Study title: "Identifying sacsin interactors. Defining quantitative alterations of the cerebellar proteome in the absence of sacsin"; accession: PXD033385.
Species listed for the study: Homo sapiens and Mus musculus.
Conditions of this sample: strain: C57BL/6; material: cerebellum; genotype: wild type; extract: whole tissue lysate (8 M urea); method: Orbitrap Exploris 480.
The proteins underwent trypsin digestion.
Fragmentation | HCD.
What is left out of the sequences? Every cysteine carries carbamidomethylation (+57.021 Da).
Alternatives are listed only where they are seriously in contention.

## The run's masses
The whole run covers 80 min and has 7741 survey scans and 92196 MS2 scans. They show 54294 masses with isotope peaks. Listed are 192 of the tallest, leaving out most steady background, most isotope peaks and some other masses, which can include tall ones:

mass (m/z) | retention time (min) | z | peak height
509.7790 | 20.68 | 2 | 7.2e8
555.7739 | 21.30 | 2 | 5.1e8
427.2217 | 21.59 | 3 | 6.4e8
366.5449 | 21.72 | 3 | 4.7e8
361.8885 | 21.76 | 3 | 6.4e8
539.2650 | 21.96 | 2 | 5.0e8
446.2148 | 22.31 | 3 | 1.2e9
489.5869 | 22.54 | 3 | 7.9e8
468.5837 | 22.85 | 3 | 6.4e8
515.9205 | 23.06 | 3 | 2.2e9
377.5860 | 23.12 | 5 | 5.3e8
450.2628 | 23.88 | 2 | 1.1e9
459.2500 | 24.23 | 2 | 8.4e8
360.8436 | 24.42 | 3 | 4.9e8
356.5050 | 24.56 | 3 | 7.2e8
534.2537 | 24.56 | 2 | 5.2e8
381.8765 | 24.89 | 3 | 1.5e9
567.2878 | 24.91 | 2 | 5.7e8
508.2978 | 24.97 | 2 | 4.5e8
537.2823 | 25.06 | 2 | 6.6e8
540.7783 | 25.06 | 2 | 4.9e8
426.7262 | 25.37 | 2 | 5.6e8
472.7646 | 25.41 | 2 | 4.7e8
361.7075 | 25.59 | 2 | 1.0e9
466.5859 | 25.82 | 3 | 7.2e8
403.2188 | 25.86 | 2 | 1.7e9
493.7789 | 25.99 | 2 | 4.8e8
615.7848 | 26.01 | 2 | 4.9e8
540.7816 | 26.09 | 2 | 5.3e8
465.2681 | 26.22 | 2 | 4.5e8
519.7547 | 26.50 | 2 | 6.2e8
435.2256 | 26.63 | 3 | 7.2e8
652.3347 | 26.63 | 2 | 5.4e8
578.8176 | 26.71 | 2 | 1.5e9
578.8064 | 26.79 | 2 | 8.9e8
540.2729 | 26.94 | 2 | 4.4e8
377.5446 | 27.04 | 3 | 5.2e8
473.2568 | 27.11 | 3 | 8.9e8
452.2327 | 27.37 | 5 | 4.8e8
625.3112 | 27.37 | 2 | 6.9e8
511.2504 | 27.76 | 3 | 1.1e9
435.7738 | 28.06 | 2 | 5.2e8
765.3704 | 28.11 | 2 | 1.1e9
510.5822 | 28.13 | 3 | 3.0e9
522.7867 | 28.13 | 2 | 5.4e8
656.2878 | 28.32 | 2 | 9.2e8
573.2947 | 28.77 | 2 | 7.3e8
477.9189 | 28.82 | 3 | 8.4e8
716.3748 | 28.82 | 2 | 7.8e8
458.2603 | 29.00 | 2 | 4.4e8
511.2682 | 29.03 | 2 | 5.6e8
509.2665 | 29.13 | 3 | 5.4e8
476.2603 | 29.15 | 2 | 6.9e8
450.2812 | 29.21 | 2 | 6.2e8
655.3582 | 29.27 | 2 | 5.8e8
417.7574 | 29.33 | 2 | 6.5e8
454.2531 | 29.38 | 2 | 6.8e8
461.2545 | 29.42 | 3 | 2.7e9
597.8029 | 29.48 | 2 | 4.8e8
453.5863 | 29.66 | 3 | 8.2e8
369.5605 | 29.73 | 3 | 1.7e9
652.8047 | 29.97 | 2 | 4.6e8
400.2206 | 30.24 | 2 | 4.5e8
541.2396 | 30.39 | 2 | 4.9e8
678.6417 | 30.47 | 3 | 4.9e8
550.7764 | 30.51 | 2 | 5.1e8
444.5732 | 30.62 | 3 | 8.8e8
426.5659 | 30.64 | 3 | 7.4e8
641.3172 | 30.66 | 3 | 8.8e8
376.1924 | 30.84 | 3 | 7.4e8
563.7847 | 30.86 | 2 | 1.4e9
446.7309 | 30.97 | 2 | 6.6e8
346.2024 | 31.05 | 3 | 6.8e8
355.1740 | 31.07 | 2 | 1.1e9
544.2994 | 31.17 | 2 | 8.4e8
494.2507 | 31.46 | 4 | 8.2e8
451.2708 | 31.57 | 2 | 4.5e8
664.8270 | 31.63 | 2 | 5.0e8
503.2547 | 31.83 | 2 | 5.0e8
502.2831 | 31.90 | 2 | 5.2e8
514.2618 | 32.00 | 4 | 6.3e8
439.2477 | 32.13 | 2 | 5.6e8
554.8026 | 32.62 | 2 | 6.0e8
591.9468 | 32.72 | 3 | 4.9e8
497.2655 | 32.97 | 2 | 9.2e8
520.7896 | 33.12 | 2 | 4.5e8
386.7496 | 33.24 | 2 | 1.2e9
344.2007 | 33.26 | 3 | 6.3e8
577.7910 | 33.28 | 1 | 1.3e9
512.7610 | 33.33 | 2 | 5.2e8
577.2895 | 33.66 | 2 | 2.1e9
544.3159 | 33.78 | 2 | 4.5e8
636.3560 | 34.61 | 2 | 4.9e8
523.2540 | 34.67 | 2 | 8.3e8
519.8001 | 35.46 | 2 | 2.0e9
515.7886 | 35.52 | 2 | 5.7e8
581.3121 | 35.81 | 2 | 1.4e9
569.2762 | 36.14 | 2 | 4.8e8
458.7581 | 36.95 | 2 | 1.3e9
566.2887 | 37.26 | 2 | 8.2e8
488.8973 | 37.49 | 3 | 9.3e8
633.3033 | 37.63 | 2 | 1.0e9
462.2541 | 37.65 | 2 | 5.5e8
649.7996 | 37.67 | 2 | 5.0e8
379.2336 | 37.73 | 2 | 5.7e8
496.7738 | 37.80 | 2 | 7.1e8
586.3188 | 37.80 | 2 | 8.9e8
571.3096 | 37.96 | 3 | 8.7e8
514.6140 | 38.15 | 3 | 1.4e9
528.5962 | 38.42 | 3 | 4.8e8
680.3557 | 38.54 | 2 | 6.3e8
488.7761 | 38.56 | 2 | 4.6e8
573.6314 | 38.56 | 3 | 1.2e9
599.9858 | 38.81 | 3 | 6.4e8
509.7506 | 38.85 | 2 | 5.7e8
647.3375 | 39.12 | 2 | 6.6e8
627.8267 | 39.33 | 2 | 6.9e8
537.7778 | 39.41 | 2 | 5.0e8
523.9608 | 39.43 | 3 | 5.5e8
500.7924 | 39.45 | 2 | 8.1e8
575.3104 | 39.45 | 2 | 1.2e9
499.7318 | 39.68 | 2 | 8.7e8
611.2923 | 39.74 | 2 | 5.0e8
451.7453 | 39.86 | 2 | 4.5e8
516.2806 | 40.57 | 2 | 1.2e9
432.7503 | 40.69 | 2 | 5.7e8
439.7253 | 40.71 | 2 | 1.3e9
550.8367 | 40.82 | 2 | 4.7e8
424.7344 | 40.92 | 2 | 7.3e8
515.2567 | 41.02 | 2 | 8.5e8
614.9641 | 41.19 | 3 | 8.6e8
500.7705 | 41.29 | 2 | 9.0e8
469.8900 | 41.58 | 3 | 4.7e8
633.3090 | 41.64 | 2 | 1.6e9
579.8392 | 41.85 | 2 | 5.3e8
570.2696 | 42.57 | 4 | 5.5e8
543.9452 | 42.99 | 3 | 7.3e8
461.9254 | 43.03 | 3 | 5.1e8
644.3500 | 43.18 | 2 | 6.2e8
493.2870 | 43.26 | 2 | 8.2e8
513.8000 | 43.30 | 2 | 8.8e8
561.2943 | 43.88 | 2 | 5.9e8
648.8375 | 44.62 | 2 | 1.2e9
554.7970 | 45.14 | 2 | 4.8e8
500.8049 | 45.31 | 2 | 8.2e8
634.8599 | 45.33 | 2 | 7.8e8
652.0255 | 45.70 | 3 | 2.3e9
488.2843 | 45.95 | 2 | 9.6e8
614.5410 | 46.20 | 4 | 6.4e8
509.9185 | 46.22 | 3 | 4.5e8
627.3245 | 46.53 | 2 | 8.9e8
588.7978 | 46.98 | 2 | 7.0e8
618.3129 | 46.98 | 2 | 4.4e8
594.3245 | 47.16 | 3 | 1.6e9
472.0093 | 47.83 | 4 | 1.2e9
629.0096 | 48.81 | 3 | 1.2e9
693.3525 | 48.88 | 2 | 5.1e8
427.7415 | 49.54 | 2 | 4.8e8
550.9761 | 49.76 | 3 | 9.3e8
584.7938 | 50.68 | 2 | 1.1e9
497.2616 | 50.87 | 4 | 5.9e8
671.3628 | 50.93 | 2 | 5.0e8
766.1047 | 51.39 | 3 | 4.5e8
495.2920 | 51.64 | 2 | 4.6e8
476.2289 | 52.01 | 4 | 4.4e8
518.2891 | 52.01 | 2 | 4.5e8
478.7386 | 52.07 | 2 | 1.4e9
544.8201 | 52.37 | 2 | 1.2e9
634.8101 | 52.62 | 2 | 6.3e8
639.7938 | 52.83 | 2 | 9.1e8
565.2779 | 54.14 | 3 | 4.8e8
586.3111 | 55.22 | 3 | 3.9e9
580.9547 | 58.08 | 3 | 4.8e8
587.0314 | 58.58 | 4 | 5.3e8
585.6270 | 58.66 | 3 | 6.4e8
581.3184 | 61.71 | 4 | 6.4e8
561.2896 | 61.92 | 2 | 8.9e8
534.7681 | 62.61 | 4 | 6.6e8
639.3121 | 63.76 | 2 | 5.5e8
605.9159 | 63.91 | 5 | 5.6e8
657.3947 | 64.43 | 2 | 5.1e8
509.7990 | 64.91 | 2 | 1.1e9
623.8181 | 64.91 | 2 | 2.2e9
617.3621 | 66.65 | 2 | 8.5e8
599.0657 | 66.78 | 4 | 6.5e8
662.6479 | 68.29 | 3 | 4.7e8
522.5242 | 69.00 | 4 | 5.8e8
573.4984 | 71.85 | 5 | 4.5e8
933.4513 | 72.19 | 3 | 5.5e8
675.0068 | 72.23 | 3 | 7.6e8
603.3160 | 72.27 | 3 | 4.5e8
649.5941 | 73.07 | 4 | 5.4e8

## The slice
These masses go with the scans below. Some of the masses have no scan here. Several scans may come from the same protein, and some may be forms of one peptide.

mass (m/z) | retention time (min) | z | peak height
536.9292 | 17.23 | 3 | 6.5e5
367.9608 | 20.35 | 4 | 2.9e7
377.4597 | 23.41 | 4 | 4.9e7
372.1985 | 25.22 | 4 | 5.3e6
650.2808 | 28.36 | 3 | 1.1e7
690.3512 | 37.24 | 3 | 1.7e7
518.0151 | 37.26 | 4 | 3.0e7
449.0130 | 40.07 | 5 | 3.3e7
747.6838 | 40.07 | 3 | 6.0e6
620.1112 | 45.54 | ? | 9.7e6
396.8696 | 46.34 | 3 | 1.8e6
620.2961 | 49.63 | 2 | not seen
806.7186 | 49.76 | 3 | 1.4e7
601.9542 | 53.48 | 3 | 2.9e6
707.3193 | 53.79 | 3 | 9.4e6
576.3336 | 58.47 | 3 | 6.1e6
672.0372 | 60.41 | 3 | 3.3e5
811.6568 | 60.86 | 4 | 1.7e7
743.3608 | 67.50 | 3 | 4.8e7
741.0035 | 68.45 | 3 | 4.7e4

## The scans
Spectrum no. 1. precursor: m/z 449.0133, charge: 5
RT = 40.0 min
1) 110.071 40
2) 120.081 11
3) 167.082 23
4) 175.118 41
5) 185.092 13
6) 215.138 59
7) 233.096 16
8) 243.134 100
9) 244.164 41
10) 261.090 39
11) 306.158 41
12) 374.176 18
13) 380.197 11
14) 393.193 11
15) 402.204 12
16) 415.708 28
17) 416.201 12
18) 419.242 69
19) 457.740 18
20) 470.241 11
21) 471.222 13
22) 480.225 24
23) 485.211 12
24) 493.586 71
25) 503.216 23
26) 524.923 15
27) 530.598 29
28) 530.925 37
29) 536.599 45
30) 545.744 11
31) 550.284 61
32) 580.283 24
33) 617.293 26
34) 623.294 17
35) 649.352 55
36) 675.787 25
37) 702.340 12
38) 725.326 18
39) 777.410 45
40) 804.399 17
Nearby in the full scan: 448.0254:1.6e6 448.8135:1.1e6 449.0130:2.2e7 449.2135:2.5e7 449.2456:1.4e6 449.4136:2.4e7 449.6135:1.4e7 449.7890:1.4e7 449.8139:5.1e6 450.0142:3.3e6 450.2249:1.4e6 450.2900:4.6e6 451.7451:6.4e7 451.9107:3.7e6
Rank 1: LEMEMEAARHEHQVMLMR
How sure: 99%
Competing matches: none in contention
Fragment ions: y1 at 175.118, y2 at 306.158, y3 at 419.242, y4 at 550.284, y5 at 649.352, y6 at 777.410, y7 2+ at 457.740, y12 3+ at 493.586, y13 2+ at 804.399, y13 3+ at 536.599, y14 3+ at 580.283, y15 3+ at 623.294, b2 at 243.134, b3 at 374.176, b4 at 503.216, b4-H2O at 485.211, a2 at 215.138, EM-CO internal at 233.096, EM internal at 261.090, immonium H at 110.071

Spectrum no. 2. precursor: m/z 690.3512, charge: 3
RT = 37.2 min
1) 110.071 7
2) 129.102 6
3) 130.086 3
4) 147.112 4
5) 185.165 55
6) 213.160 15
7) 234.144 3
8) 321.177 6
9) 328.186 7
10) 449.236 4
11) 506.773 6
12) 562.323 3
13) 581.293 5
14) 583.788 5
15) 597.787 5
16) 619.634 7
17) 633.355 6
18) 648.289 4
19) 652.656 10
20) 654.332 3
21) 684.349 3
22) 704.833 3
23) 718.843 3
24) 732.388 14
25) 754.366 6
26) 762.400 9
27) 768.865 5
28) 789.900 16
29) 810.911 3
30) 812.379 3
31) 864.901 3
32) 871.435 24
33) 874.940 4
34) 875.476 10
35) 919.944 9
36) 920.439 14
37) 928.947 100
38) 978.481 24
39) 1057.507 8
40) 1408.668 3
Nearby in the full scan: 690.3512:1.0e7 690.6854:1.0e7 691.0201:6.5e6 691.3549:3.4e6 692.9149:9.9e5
Rank 1: LVDYDSARHHLEALQSSK
How sure: 99%
Competing matches: none in contention
Fragment ions: y1 at 147.112, y2 at 234.144, y3 at 321.177, y4 at 449.236, y5 at 562.323, y6 at 633.355, y7 at 762.400, y8 at 875.476, y9 2+ at 506.773, y13 2+ at 732.388, y14 2+ at 789.900, y15 2+ at 871.435, y15 3+ at 581.293, y16 2+ at 928.947, y16 3+ at 619.634, y17 2+ at 978.481, y17 3+ at 652.656, b2 at 213.160, b3 at 328.186, b8 at 920.439, b9 at 1057.507, b10 2+ at 597.787, b11 2+ at 654.332, b12 2+ at 718.843, b13 2+ at 754.366, b14 2+ at 810.911, b15 2+ at 874.940, y1-H2O at 129.102, y1-NH3 at 130.086, y16-H2O 2+ at 919.944, a2 at 185.165, prec-H2O 3+ at 684.349, immonium H at 110.071

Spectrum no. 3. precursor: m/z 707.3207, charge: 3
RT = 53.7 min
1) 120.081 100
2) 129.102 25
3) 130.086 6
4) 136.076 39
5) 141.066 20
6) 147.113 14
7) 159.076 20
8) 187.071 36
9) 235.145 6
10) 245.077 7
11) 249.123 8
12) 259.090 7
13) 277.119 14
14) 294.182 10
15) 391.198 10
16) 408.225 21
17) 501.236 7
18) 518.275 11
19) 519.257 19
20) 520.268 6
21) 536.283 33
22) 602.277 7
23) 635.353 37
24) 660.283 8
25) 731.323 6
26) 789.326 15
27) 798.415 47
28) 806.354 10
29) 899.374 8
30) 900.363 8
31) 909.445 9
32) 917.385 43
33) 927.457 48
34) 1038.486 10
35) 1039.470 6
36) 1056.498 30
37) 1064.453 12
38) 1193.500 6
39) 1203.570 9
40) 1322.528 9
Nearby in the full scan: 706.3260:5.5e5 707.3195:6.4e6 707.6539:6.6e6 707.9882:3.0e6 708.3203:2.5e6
Rank 1: ADETKDEQFEEYVQNFK
How sure: 99%
Competing matches: none in contention
Fragment ions: y1 at 147.113, y2 at 294.182, y3 at 408.225, y4 at 536.283, y5 at 635.353, y6 at 798.415, y7 at 927.457, y8 at 1056.498, y9 at 1203.570, b2 at 187.071, b6 at 660.283, b7 at 789.326, b8 at 917.385, b9 at 1064.453, b10 at 1193.500, b11 at 1322.528, y1-H2O at 129.102, y1-NH3 at 130.086, y3-NH3 at 391.198, y4-H2O at 518.275, y4-NH3 at 519.257, y7-H2O at 909.445, y8-H2O at 1038.486, y8-NH3 at 1039.470, b8-H2O at 899.374, b8-NH3 at 900.363, a2 at 159.076, DE internal at 245.077, FE-CO internal at 249.123, EE internal at 259.090, FE internal at 277.119, immonium F at 120.081, immonium Y at 136.076

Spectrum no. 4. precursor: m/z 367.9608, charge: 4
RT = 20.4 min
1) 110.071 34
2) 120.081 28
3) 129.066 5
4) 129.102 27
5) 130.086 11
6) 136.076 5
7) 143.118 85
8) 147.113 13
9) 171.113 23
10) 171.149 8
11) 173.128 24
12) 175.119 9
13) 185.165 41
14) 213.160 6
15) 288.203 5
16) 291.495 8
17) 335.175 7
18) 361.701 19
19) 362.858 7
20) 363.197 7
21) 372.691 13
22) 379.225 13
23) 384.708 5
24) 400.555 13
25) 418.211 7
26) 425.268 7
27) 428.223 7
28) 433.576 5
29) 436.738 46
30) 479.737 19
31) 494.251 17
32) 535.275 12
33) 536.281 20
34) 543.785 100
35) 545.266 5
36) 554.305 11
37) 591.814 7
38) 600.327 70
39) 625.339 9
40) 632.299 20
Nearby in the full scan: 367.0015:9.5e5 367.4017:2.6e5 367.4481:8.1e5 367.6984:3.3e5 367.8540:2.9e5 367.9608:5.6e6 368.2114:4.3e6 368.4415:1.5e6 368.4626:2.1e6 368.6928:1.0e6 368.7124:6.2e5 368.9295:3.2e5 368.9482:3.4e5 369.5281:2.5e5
Rank 1: AVVIVDDRGRPSGK
How sure: 99%
Competing matches: none in contention
Fragment ions: y1 at 147.113, y7 2+ at 379.225, y8 2+ at 436.738, y8 3+ at 291.495, y9 2+ at 494.251, y10 2+ at 543.785, y10 3+ at 362.858, y11 2+ at 600.327, y11 3+ at 400.555, y12 3+ at 433.576, b2 at 171.113, y1-H2O at 129.102, y1-NH3 at 130.086, y8-NH3 2+ at 428.223, y10-NH3 2+ at 535.275, y11-NH3 2+ at 591.814, a2 at 143.118, VI-CO internal at 185.165, VI internal at 213.160

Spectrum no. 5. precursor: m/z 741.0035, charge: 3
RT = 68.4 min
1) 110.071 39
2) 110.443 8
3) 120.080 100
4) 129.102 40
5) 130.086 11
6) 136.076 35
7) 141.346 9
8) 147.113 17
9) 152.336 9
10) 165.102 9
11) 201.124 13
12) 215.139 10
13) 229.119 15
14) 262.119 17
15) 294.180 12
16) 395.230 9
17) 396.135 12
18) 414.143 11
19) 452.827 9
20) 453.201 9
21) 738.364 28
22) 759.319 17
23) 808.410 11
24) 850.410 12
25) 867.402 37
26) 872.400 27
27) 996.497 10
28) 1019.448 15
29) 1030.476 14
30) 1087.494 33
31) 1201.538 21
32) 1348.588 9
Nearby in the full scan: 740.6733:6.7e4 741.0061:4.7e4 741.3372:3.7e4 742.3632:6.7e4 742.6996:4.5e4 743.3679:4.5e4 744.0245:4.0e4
Rank 1: EHM[Oxidation]PTFLFNGYEDLDTFK with an M+1 precursor
How sure: 85%
Competing matches: EH[Oxidation]MPTFLFNGYEDLDTFK with an M+1 precursor 15%
Same sequence; the site is what is uncertain.
Fragment ions for the first candidate: y1 at 147.113, y2 at 294.180, y3 at 395.230, y6 at 738.364, y7 at 867.402, y8 at 1030.476, y9 at 1087.494, y10 at 1201.538, y11 at 1348.588, b3 at 414.143, b6 at 759.319, b7 at 872.400, b8 at 1019.448, y1-H2O at 129.102, y1-NH3 at 130.086, b3-H2O at 396.135, DL-CO internal at 201.124, DL internal at 229.119, FN internal at 262.119, immonium H at 110.071, immonium F at 120.080, immonium Y at 136.076

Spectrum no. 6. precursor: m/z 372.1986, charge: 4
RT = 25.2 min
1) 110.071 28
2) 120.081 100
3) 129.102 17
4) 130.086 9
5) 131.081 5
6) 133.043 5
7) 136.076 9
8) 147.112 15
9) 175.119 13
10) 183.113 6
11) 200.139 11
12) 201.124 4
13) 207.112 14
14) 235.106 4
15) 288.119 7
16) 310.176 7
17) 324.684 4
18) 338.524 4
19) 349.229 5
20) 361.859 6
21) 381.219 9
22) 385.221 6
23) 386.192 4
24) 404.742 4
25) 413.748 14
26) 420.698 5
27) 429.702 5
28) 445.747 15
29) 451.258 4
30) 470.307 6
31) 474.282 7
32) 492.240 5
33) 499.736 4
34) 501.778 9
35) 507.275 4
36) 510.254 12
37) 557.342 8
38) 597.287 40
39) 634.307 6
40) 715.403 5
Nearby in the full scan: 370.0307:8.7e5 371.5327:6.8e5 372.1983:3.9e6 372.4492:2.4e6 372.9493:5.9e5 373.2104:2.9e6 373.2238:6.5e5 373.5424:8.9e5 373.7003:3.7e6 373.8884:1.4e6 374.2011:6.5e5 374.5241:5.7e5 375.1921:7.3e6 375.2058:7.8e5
Rank 1: VRFACHSASLT[Dehydrated]VR
How sure: 50%
Competing matches: VRFACHSAS[Dehydrated]LTVR 30%; VRFACHS[Dehydrated]ASLTVR 5%
Same sequence; the site is what is uncertain.
Fragment ions for the first candidate: y1 at 175.119, y4 at 470.307, y5 at 557.342, y7 at 715.403, b4 at 474.282, b5 at 634.307, b6 2+ at 386.192, b7 2+ at 429.702, b2-NH3 2+ at 120.081, b7-H2O 2+ at 420.698, b9-H2O 2+ at 499.736, T[Dehydrated]V internal at 183.113, SL internal at 201.124, immonium H at 110.071, immonium C(cam) at 133.043

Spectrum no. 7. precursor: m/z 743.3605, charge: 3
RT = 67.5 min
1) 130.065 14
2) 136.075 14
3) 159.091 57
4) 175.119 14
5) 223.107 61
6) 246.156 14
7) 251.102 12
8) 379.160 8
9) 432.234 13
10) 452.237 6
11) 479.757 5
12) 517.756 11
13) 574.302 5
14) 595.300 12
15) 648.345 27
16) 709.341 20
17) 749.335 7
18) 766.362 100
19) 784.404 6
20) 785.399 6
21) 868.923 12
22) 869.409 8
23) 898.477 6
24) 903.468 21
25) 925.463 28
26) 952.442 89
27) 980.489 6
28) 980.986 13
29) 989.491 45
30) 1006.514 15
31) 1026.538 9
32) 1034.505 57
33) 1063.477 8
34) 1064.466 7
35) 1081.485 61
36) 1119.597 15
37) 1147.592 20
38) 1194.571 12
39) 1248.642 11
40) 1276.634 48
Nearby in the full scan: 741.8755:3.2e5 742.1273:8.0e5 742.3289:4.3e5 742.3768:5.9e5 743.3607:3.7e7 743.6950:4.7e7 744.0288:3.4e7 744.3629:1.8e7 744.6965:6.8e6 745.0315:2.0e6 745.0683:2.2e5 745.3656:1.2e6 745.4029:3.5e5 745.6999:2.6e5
Rank 1: SYQLRPGTMIEWGNYWAR
How sure: 99%
Competing matches: none in contention
Fragment ions: y1 at 175.119, y2 at 246.156, y3 at 432.234, y4 at 595.300, y5 at 709.341, y6 at 766.362, y7 at 952.442, y8 at 1081.485, y9 at 1194.571, y14 2+ at 868.923, y15 2+ at 925.463, y16 2+ at 989.491, b2 at 251.102, b3 at 379.160, b5 at 648.345, b8 at 903.468, b8 2+ at 452.237, b9 at 1034.505, b9 2+ at 517.756, b10 at 1147.592, b10 2+ at 574.302, b11 at 1276.634, y6-NH3 at 749.335, y8-H2O at 1063.477, y8-NH3 at 1064.466, y16-H2O 2+ at 980.489, y16-NH3 2+ at 980.986, b7-H2O at 784.404, b7-NH3 at 785.399, a2 at 223.107, a9 at 1006.514, a10 at 1119.597, a11 at 1248.642, immonium Y at 136.075, immonium W at 159.091

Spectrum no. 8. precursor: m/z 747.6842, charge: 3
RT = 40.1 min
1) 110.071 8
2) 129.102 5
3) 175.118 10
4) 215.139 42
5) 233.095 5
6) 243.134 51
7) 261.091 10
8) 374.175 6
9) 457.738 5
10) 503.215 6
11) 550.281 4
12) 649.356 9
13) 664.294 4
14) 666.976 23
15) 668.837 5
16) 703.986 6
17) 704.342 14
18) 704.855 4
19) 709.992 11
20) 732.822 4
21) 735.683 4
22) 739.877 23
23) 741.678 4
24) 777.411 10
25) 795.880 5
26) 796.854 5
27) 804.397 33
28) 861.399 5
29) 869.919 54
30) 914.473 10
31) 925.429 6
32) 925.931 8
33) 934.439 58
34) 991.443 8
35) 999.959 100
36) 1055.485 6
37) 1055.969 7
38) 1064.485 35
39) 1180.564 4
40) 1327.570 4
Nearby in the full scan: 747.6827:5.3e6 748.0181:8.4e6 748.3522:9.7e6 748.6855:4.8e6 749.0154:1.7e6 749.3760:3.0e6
Same neutral mass as scan 1, in a different charge state and at about the same time. Recurring here: scan 1's b3, b4, y1, y4, y5, y6, y7 2+ and y13 2+.
Rank 1: LEMEMEAARHEHQVMLMR
How sure: 99%
Competing matches: none in contention
Fragment ions: y1 at 175.118, y4 at 550.281, y5 at 649.356, y6 at 777.411, y7 at 914.473, y7 2+ at 457.738, y9 at 1180.564, y10 2+ at 668.837, y12 2+ at 739.877, y13 2+ at 804.397, y14 2+ at 869.919, y15 2+ at 934.439, y16 2+ at 999.959, y16 3+ at 666.976, y17 2+ at 1064.485, y17 3+ at 709.992, b2 at 243.134, b3 at 374.175, b4 at 503.215, b11 at 1327.570, b11 2+ at 664.294, b12 2+ at 732.822, b13 2+ at 796.854, y13-NH3 2+ at 795.880, y14-NH3 2+ at 861.399, y15-H2O 2+ at 925.429, y15-NH3 2+ at 925.931, y16-NH3 2+ at 991.443, y17-H2O 2+ at 1055.485, y17-NH3 2+ at 1055.969, a2 at 215.139, prec-H2O 3+ at 741.678, EM-CO internal at 233.095, EM internal at 261.091, immonium H at 110.071

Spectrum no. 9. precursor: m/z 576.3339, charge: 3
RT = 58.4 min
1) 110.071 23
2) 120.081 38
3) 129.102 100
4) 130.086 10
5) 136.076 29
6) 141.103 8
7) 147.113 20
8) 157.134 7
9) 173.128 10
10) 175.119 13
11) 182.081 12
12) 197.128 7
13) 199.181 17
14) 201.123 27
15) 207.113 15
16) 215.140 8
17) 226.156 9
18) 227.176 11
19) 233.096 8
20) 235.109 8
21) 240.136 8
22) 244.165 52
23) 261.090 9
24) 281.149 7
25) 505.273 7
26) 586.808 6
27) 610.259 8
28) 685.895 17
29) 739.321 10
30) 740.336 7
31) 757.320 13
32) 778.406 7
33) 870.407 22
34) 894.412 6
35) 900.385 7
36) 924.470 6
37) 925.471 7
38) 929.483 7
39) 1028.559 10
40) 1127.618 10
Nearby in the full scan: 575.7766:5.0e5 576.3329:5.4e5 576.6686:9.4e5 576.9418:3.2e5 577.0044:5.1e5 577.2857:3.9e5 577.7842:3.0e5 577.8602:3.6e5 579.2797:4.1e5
Rank 1: DIKPAALYHYLVVPK
How sure: 90%
Competing matches: none in contention
Fragment ions: y1 at 147.113, y2 at 244.165, y12 2+ at 685.895, b9 2+ at 505.273, b10 2+ at 586.808, y1-H2O at 129.102, y1-NH3 at 130.086, y2-H2O at 226.156, a2 at 201.123, PAA internal at 240.136, immonium H at 110.071, immonium Y at 136.076

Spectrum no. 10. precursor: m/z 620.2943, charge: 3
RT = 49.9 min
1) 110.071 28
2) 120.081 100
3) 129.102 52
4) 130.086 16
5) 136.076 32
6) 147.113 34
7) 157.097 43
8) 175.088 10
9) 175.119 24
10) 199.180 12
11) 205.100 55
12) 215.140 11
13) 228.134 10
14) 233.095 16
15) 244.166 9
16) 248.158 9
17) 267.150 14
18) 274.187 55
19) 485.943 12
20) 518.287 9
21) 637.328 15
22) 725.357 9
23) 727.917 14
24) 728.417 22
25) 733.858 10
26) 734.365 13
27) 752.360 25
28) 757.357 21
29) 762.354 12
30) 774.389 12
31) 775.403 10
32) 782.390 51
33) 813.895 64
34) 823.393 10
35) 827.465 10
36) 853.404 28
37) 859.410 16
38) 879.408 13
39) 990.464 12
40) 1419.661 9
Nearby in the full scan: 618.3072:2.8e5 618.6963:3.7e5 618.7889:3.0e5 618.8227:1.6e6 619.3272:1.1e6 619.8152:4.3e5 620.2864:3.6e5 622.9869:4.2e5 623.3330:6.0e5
Rank 1: TMLERNNFTDFTDVR
How sure: 99%
Competing matches: none in contention
Fragment ions: y1 at 175.119, y2 at 274.187, y5 at 637.328, y6 at 752.360, y7 at 853.404, y12 2+ at 757.357, y13 2+ at 813.895, y14 2+ at 879.408, b2 at 233.095, b7 at 859.410, a2 at 205.100, immonium F at 120.081

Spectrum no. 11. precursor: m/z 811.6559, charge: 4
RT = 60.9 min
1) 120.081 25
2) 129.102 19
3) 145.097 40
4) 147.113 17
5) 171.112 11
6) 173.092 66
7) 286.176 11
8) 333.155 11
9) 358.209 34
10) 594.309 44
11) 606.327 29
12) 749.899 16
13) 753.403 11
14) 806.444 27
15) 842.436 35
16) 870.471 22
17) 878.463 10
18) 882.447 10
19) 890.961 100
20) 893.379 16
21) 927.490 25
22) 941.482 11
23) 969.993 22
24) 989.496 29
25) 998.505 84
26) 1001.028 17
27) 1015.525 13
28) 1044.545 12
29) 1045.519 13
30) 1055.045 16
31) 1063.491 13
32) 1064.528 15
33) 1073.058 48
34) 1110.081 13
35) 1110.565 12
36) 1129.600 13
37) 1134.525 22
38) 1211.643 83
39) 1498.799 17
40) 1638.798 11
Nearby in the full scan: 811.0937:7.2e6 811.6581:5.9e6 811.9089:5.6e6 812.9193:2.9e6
Rank 1: FGQAATMEGIGAIGGTPPAFNRPAPGAEFAPNK with an M+1 precursor
How sure: 90%
Competing matches: none in contention
Fragment ions: y1 at 147.113, y3 at 358.209, y16 2+ at 842.436, y17 2+ at 890.961, y17 3+ at 594.309, y18 2+ at 941.482, y19 2+ at 969.993, y20 2+ at 998.505, y21 2+ at 1055.045, b3 at 333.155, b9 at 893.379, b11 at 1063.491, b12 at 1134.525, y1-H2O at 129.102, y17-NH3 2+ at 882.447, y20-H2O 2+ at 989.496, y23-H2O 2+ at 1110.081, y23-NH3 2+ at 1110.565, b18-H2O at 1638.798, b22-NH3 2+ at 1064.528, GI internal at 171.112, immonium F at 120.081
Probably co-isolated: TAIGSFNGALSTVPVHEMGTTVIK (3+), giving b2 at 173.092, b3 at 286.176, y8 at 878.463, y9 at 1015.525, y11 at 1211.643, y14 at 1498.799

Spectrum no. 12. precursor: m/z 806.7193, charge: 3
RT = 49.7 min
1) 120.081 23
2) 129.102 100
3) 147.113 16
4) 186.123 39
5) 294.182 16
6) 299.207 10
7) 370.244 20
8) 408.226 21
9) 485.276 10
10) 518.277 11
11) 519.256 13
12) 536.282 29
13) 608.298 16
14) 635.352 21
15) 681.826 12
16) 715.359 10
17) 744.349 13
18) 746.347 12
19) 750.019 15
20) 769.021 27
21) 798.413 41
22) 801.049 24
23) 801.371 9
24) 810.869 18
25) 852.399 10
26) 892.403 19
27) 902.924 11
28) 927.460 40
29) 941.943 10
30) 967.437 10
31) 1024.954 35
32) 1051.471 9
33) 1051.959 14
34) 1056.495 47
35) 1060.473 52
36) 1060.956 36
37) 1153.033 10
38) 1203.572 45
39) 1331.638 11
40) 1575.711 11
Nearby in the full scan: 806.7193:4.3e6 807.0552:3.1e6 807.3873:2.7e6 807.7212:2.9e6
Relative to scan 3, the neutral mass is about 298.20 Da heavier. Shared peaks include scan 3's y2, y3, y4, y5, y6, y7, y8 and y9. Shifted by that mass: scan 3's b2 to 485.276 (b5 here).
Rank 1: LGKADETKDEQFEEYVQNFK
How sure: 99%
Competing matches: none in contention
Fragment ions: y1 at 147.113, y2 at 294.182, y3 at 408.226, y4 at 536.282, y5 at 635.352, y6 at 798.413, y7 at 927.460, y8 at 1056.495, y9 at 1203.572, y10 at 1331.638, y12 at 1575.711, y13 2+ at 852.399, y14 2+ at 902.924, y15 2+ at 967.437, y16 2+ at 1024.954, y17 2+ at 1060.473, y18 3+ at 750.019, y19 2+ at 1153.033, y19 3+ at 769.021, b3 at 299.207, b4 at 370.244, b5 at 485.276, b7 at 715.359, b11 2+ at 608.298, b12 2+ at 681.826, b13 2+ at 746.347, b14 2+ at 810.869, b15 2+ at 892.403, b16 2+ at 941.943, y1-H2O at 129.102, y4-NH3 at 519.256, y17-H2O 2+ at 1051.471, y17-NH3 2+ at 1051.959, prec-NH3 3+ at 801.049, GK internal at 186.123, immonium F at 120.081

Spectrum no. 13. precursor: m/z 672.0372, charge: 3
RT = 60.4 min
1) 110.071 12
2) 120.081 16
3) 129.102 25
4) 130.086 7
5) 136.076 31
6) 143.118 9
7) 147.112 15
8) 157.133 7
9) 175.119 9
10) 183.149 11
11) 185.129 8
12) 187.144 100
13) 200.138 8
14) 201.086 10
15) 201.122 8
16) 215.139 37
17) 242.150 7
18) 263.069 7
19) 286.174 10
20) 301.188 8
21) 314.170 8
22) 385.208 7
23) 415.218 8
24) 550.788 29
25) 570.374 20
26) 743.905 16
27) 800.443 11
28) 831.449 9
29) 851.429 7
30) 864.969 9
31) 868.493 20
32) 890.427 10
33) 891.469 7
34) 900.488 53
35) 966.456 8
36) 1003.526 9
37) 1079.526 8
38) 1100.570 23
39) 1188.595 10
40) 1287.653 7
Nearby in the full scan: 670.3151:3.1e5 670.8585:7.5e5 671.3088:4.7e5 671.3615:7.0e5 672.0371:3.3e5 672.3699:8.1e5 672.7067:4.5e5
Rank 1: TLAEIAKVELDNM[Oxidation]PLRGK
How sure: 99%
Competing matches: none in contention
Fragment ions: y1 at 147.112, y5 at 570.374, y7 at 831.449, y10 at 1188.595, y13 2+ at 743.905, y14 2+ at 800.443, y15 2+ at 864.969, y16 2+ at 900.488, b2 at 215.139, b3 at 286.174, b4 at 415.218, y1-H2O at 129.102, y1-NH3 at 130.086, y16-CH4SO 2+ at 868.493, a2 at 187.144, LA-CO internal at 157.133, LA internal at 185.129, AK internal at 200.138, AE internal at 201.086, LAE internal at 314.170, AEIA internal at 385.208

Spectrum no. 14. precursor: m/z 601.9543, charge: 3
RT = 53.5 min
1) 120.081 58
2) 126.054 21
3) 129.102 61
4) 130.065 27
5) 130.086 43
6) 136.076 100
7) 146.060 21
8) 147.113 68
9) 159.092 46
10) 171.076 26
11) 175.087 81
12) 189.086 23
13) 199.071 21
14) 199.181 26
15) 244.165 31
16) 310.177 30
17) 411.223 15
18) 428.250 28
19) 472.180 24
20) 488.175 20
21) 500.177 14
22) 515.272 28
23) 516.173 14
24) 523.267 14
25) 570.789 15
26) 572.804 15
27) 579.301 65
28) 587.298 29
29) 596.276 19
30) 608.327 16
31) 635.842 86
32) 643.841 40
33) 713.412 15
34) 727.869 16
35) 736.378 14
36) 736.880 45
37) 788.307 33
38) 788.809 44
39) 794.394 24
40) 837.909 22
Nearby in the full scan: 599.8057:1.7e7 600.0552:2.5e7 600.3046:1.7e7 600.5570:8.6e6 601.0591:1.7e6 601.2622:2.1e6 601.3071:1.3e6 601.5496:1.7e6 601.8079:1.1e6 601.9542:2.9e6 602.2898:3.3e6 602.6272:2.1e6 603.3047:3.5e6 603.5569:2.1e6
Rank 1: ESDW[Oxidation]LQYRDLATYK
How sure: 70%
Competing matches: none in contention
Fragment ions: y1 at 147.113, y2 at 310.177, y3 at 411.223, y8 2+ at 515.272, y9 2+ at 579.301, y10 2+ at 635.842, y11 2+ at 736.880, y12 2+ at 794.394, y13 2+ at 837.909, y1-H2O at 129.102, y1-NH3 at 130.086, y9-NH3 2+ at 570.789, y11-H2O 2+ at 727.869, b2-H2O at 199.071, b4-H2O at 516.173, a2 at 189.086, prec-NH3 3+ at 596.276, immonium Y at 136.076, immonium W at 159.092

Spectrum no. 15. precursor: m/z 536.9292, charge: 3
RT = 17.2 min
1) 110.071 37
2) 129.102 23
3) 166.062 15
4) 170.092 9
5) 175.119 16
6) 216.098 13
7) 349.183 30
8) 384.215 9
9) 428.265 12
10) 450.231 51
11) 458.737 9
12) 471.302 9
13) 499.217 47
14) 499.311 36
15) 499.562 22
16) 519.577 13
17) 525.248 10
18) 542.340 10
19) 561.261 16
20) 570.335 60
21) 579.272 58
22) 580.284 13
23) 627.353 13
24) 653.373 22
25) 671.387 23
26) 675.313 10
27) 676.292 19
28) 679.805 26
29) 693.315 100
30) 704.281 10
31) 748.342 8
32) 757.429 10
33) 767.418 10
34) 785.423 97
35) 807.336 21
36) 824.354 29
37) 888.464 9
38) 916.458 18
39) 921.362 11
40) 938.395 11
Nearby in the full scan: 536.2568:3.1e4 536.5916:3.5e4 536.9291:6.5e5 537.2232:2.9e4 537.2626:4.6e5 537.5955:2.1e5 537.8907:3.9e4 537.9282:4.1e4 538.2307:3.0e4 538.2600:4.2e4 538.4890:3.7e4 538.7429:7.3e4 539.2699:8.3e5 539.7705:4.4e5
Rank 1: ARTVAATNMNETSSR
How sure: 99%
Competing matches: none in contention
Fragment ions: y1 at 175.119, y3 at 349.183, y4 at 450.231, y5 at 579.272, y6 at 693.315, y7 at 824.354, y8 at 938.395, b4 at 428.265, b6 at 570.335, b7 at 671.387, b8 at 785.423, b9 at 916.458, b9 2+ at 458.737, b11 2+ at 580.284, y5-H2O at 561.261, y6-H2O at 675.313, y6-NH3 at 676.292, y7-NH3 at 807.336, y8-NH3 at 921.362, b7-H2O at 653.373, b8-H2O at 767.418, b8-H2O 2+ at 384.215, a6 at 542.340, a8 at 757.429, TN internal at 216.098

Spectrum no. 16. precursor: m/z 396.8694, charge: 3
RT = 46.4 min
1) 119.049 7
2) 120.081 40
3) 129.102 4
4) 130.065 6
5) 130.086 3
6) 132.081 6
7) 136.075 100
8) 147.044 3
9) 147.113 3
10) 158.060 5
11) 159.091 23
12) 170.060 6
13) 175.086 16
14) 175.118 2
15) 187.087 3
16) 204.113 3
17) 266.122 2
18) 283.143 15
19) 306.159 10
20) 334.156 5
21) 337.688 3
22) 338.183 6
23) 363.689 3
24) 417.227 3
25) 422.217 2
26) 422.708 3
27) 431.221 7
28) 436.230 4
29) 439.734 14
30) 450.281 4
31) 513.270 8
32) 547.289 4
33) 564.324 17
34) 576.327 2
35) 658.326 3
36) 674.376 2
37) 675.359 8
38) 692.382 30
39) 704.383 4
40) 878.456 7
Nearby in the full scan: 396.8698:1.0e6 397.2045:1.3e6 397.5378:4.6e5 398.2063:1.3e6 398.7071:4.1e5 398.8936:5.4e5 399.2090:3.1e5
Rank 1: YFWQNFRK
How sure: 99%
Competing matches: none in contention
Fragment ions: y1 at 147.113, y3 at 450.281, y4 at 564.324, y5 at 692.382, y6 at 878.456, y6 2+ at 439.734, y7 2+ at 513.270, y1-H2O at 129.102, y1-NH3 at 130.086, y5-NH3 at 675.359, y5-NH3 2+ at 338.183, y6-NH3 2+ at 431.221, a2 at 283.143, FW-CO internal at 306.159, FW internal at 334.156, immonium F at 120.081, immonium Y at 136.075, immonium W at 159.091

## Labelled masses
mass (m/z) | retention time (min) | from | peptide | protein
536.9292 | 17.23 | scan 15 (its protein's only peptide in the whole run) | ARTVAATNMNETSSR | KIF1A (or a close relative) (rests on one peptide)
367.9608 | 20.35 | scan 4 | AVVIVDDRGRPSGK | Nono
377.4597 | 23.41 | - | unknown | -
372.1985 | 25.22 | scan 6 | VRFACHSASLT[Dehydrated]VR (site uncertain) | Nono
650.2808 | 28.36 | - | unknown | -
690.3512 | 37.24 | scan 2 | LVDYDSARHHLEALQSSK | Amph
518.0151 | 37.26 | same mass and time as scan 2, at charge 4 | LVDYDSARHHLEALQSSK | Amph
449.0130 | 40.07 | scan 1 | LEMEMEAARHEHQVMLMR | Nono
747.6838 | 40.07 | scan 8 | LEMEMEAARHEHQVMLMR | Nono
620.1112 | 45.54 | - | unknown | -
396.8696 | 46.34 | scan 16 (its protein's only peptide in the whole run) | YFWQNFRK | Sash1 (rests on one peptide)
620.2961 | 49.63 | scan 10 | TMLERNNFTDFTDVR | Hint3
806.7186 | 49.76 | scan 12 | LGKADETKDEQFEEYVQNFK | Amph
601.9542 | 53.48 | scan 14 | ESDW[Oxidation]LQYRDLATYK (uncertain) | Amph, if the peptide is right
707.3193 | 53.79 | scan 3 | ADETKDEQFEEYVQNFK | Amph
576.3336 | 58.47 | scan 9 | DIKPAALYHYLVVPK | Hint3
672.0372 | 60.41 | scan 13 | TLAEIAKVELDNM[Oxidation]PLRGK | Nono
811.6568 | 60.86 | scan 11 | FGQAATMEGIGAIGGTPPAFNRPAPGAEFAPNK with an M+1 precursor | -
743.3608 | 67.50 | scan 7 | SYQLRPGTMIEWGNYWAR | Nipsnap2
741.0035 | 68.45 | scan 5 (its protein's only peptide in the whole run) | EHM[Oxidation]PTFLFNGYEDLDTFK with an M+1 precursor (site uncertain) | Sash1 (rests on one peptide)

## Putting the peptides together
- Scans 1, 4, 6, 8 and 13: 4 peptides of Non-POU domain-containing octamer-binding protein (Nono, Q99K48). These scans cover residues 122-139, 143-155, 179-192 and 298-315 of its 473 residues.
- Scans 2, 3 and 12: 3 peptides of Amphiphysin (Amph, Q7TQF7). These scans cover residues 28-47 and 142-159 of its 686 residues. Scan 14 may belong here too.
- Scans 5 and 16: 2 peptides of SAM and SH3 domain-containing protein 1 (Sash1, P59808). These scans cover residues 146-153 and 642-659 of its 1230 residues.
- Scans 9 and 10: 2 peptides of Adenosine 5'-monophosphoramidase HINT3 (Hint3, Q9CPS6). These scans cover residues 59-73 and 99-113 of its 165 residues.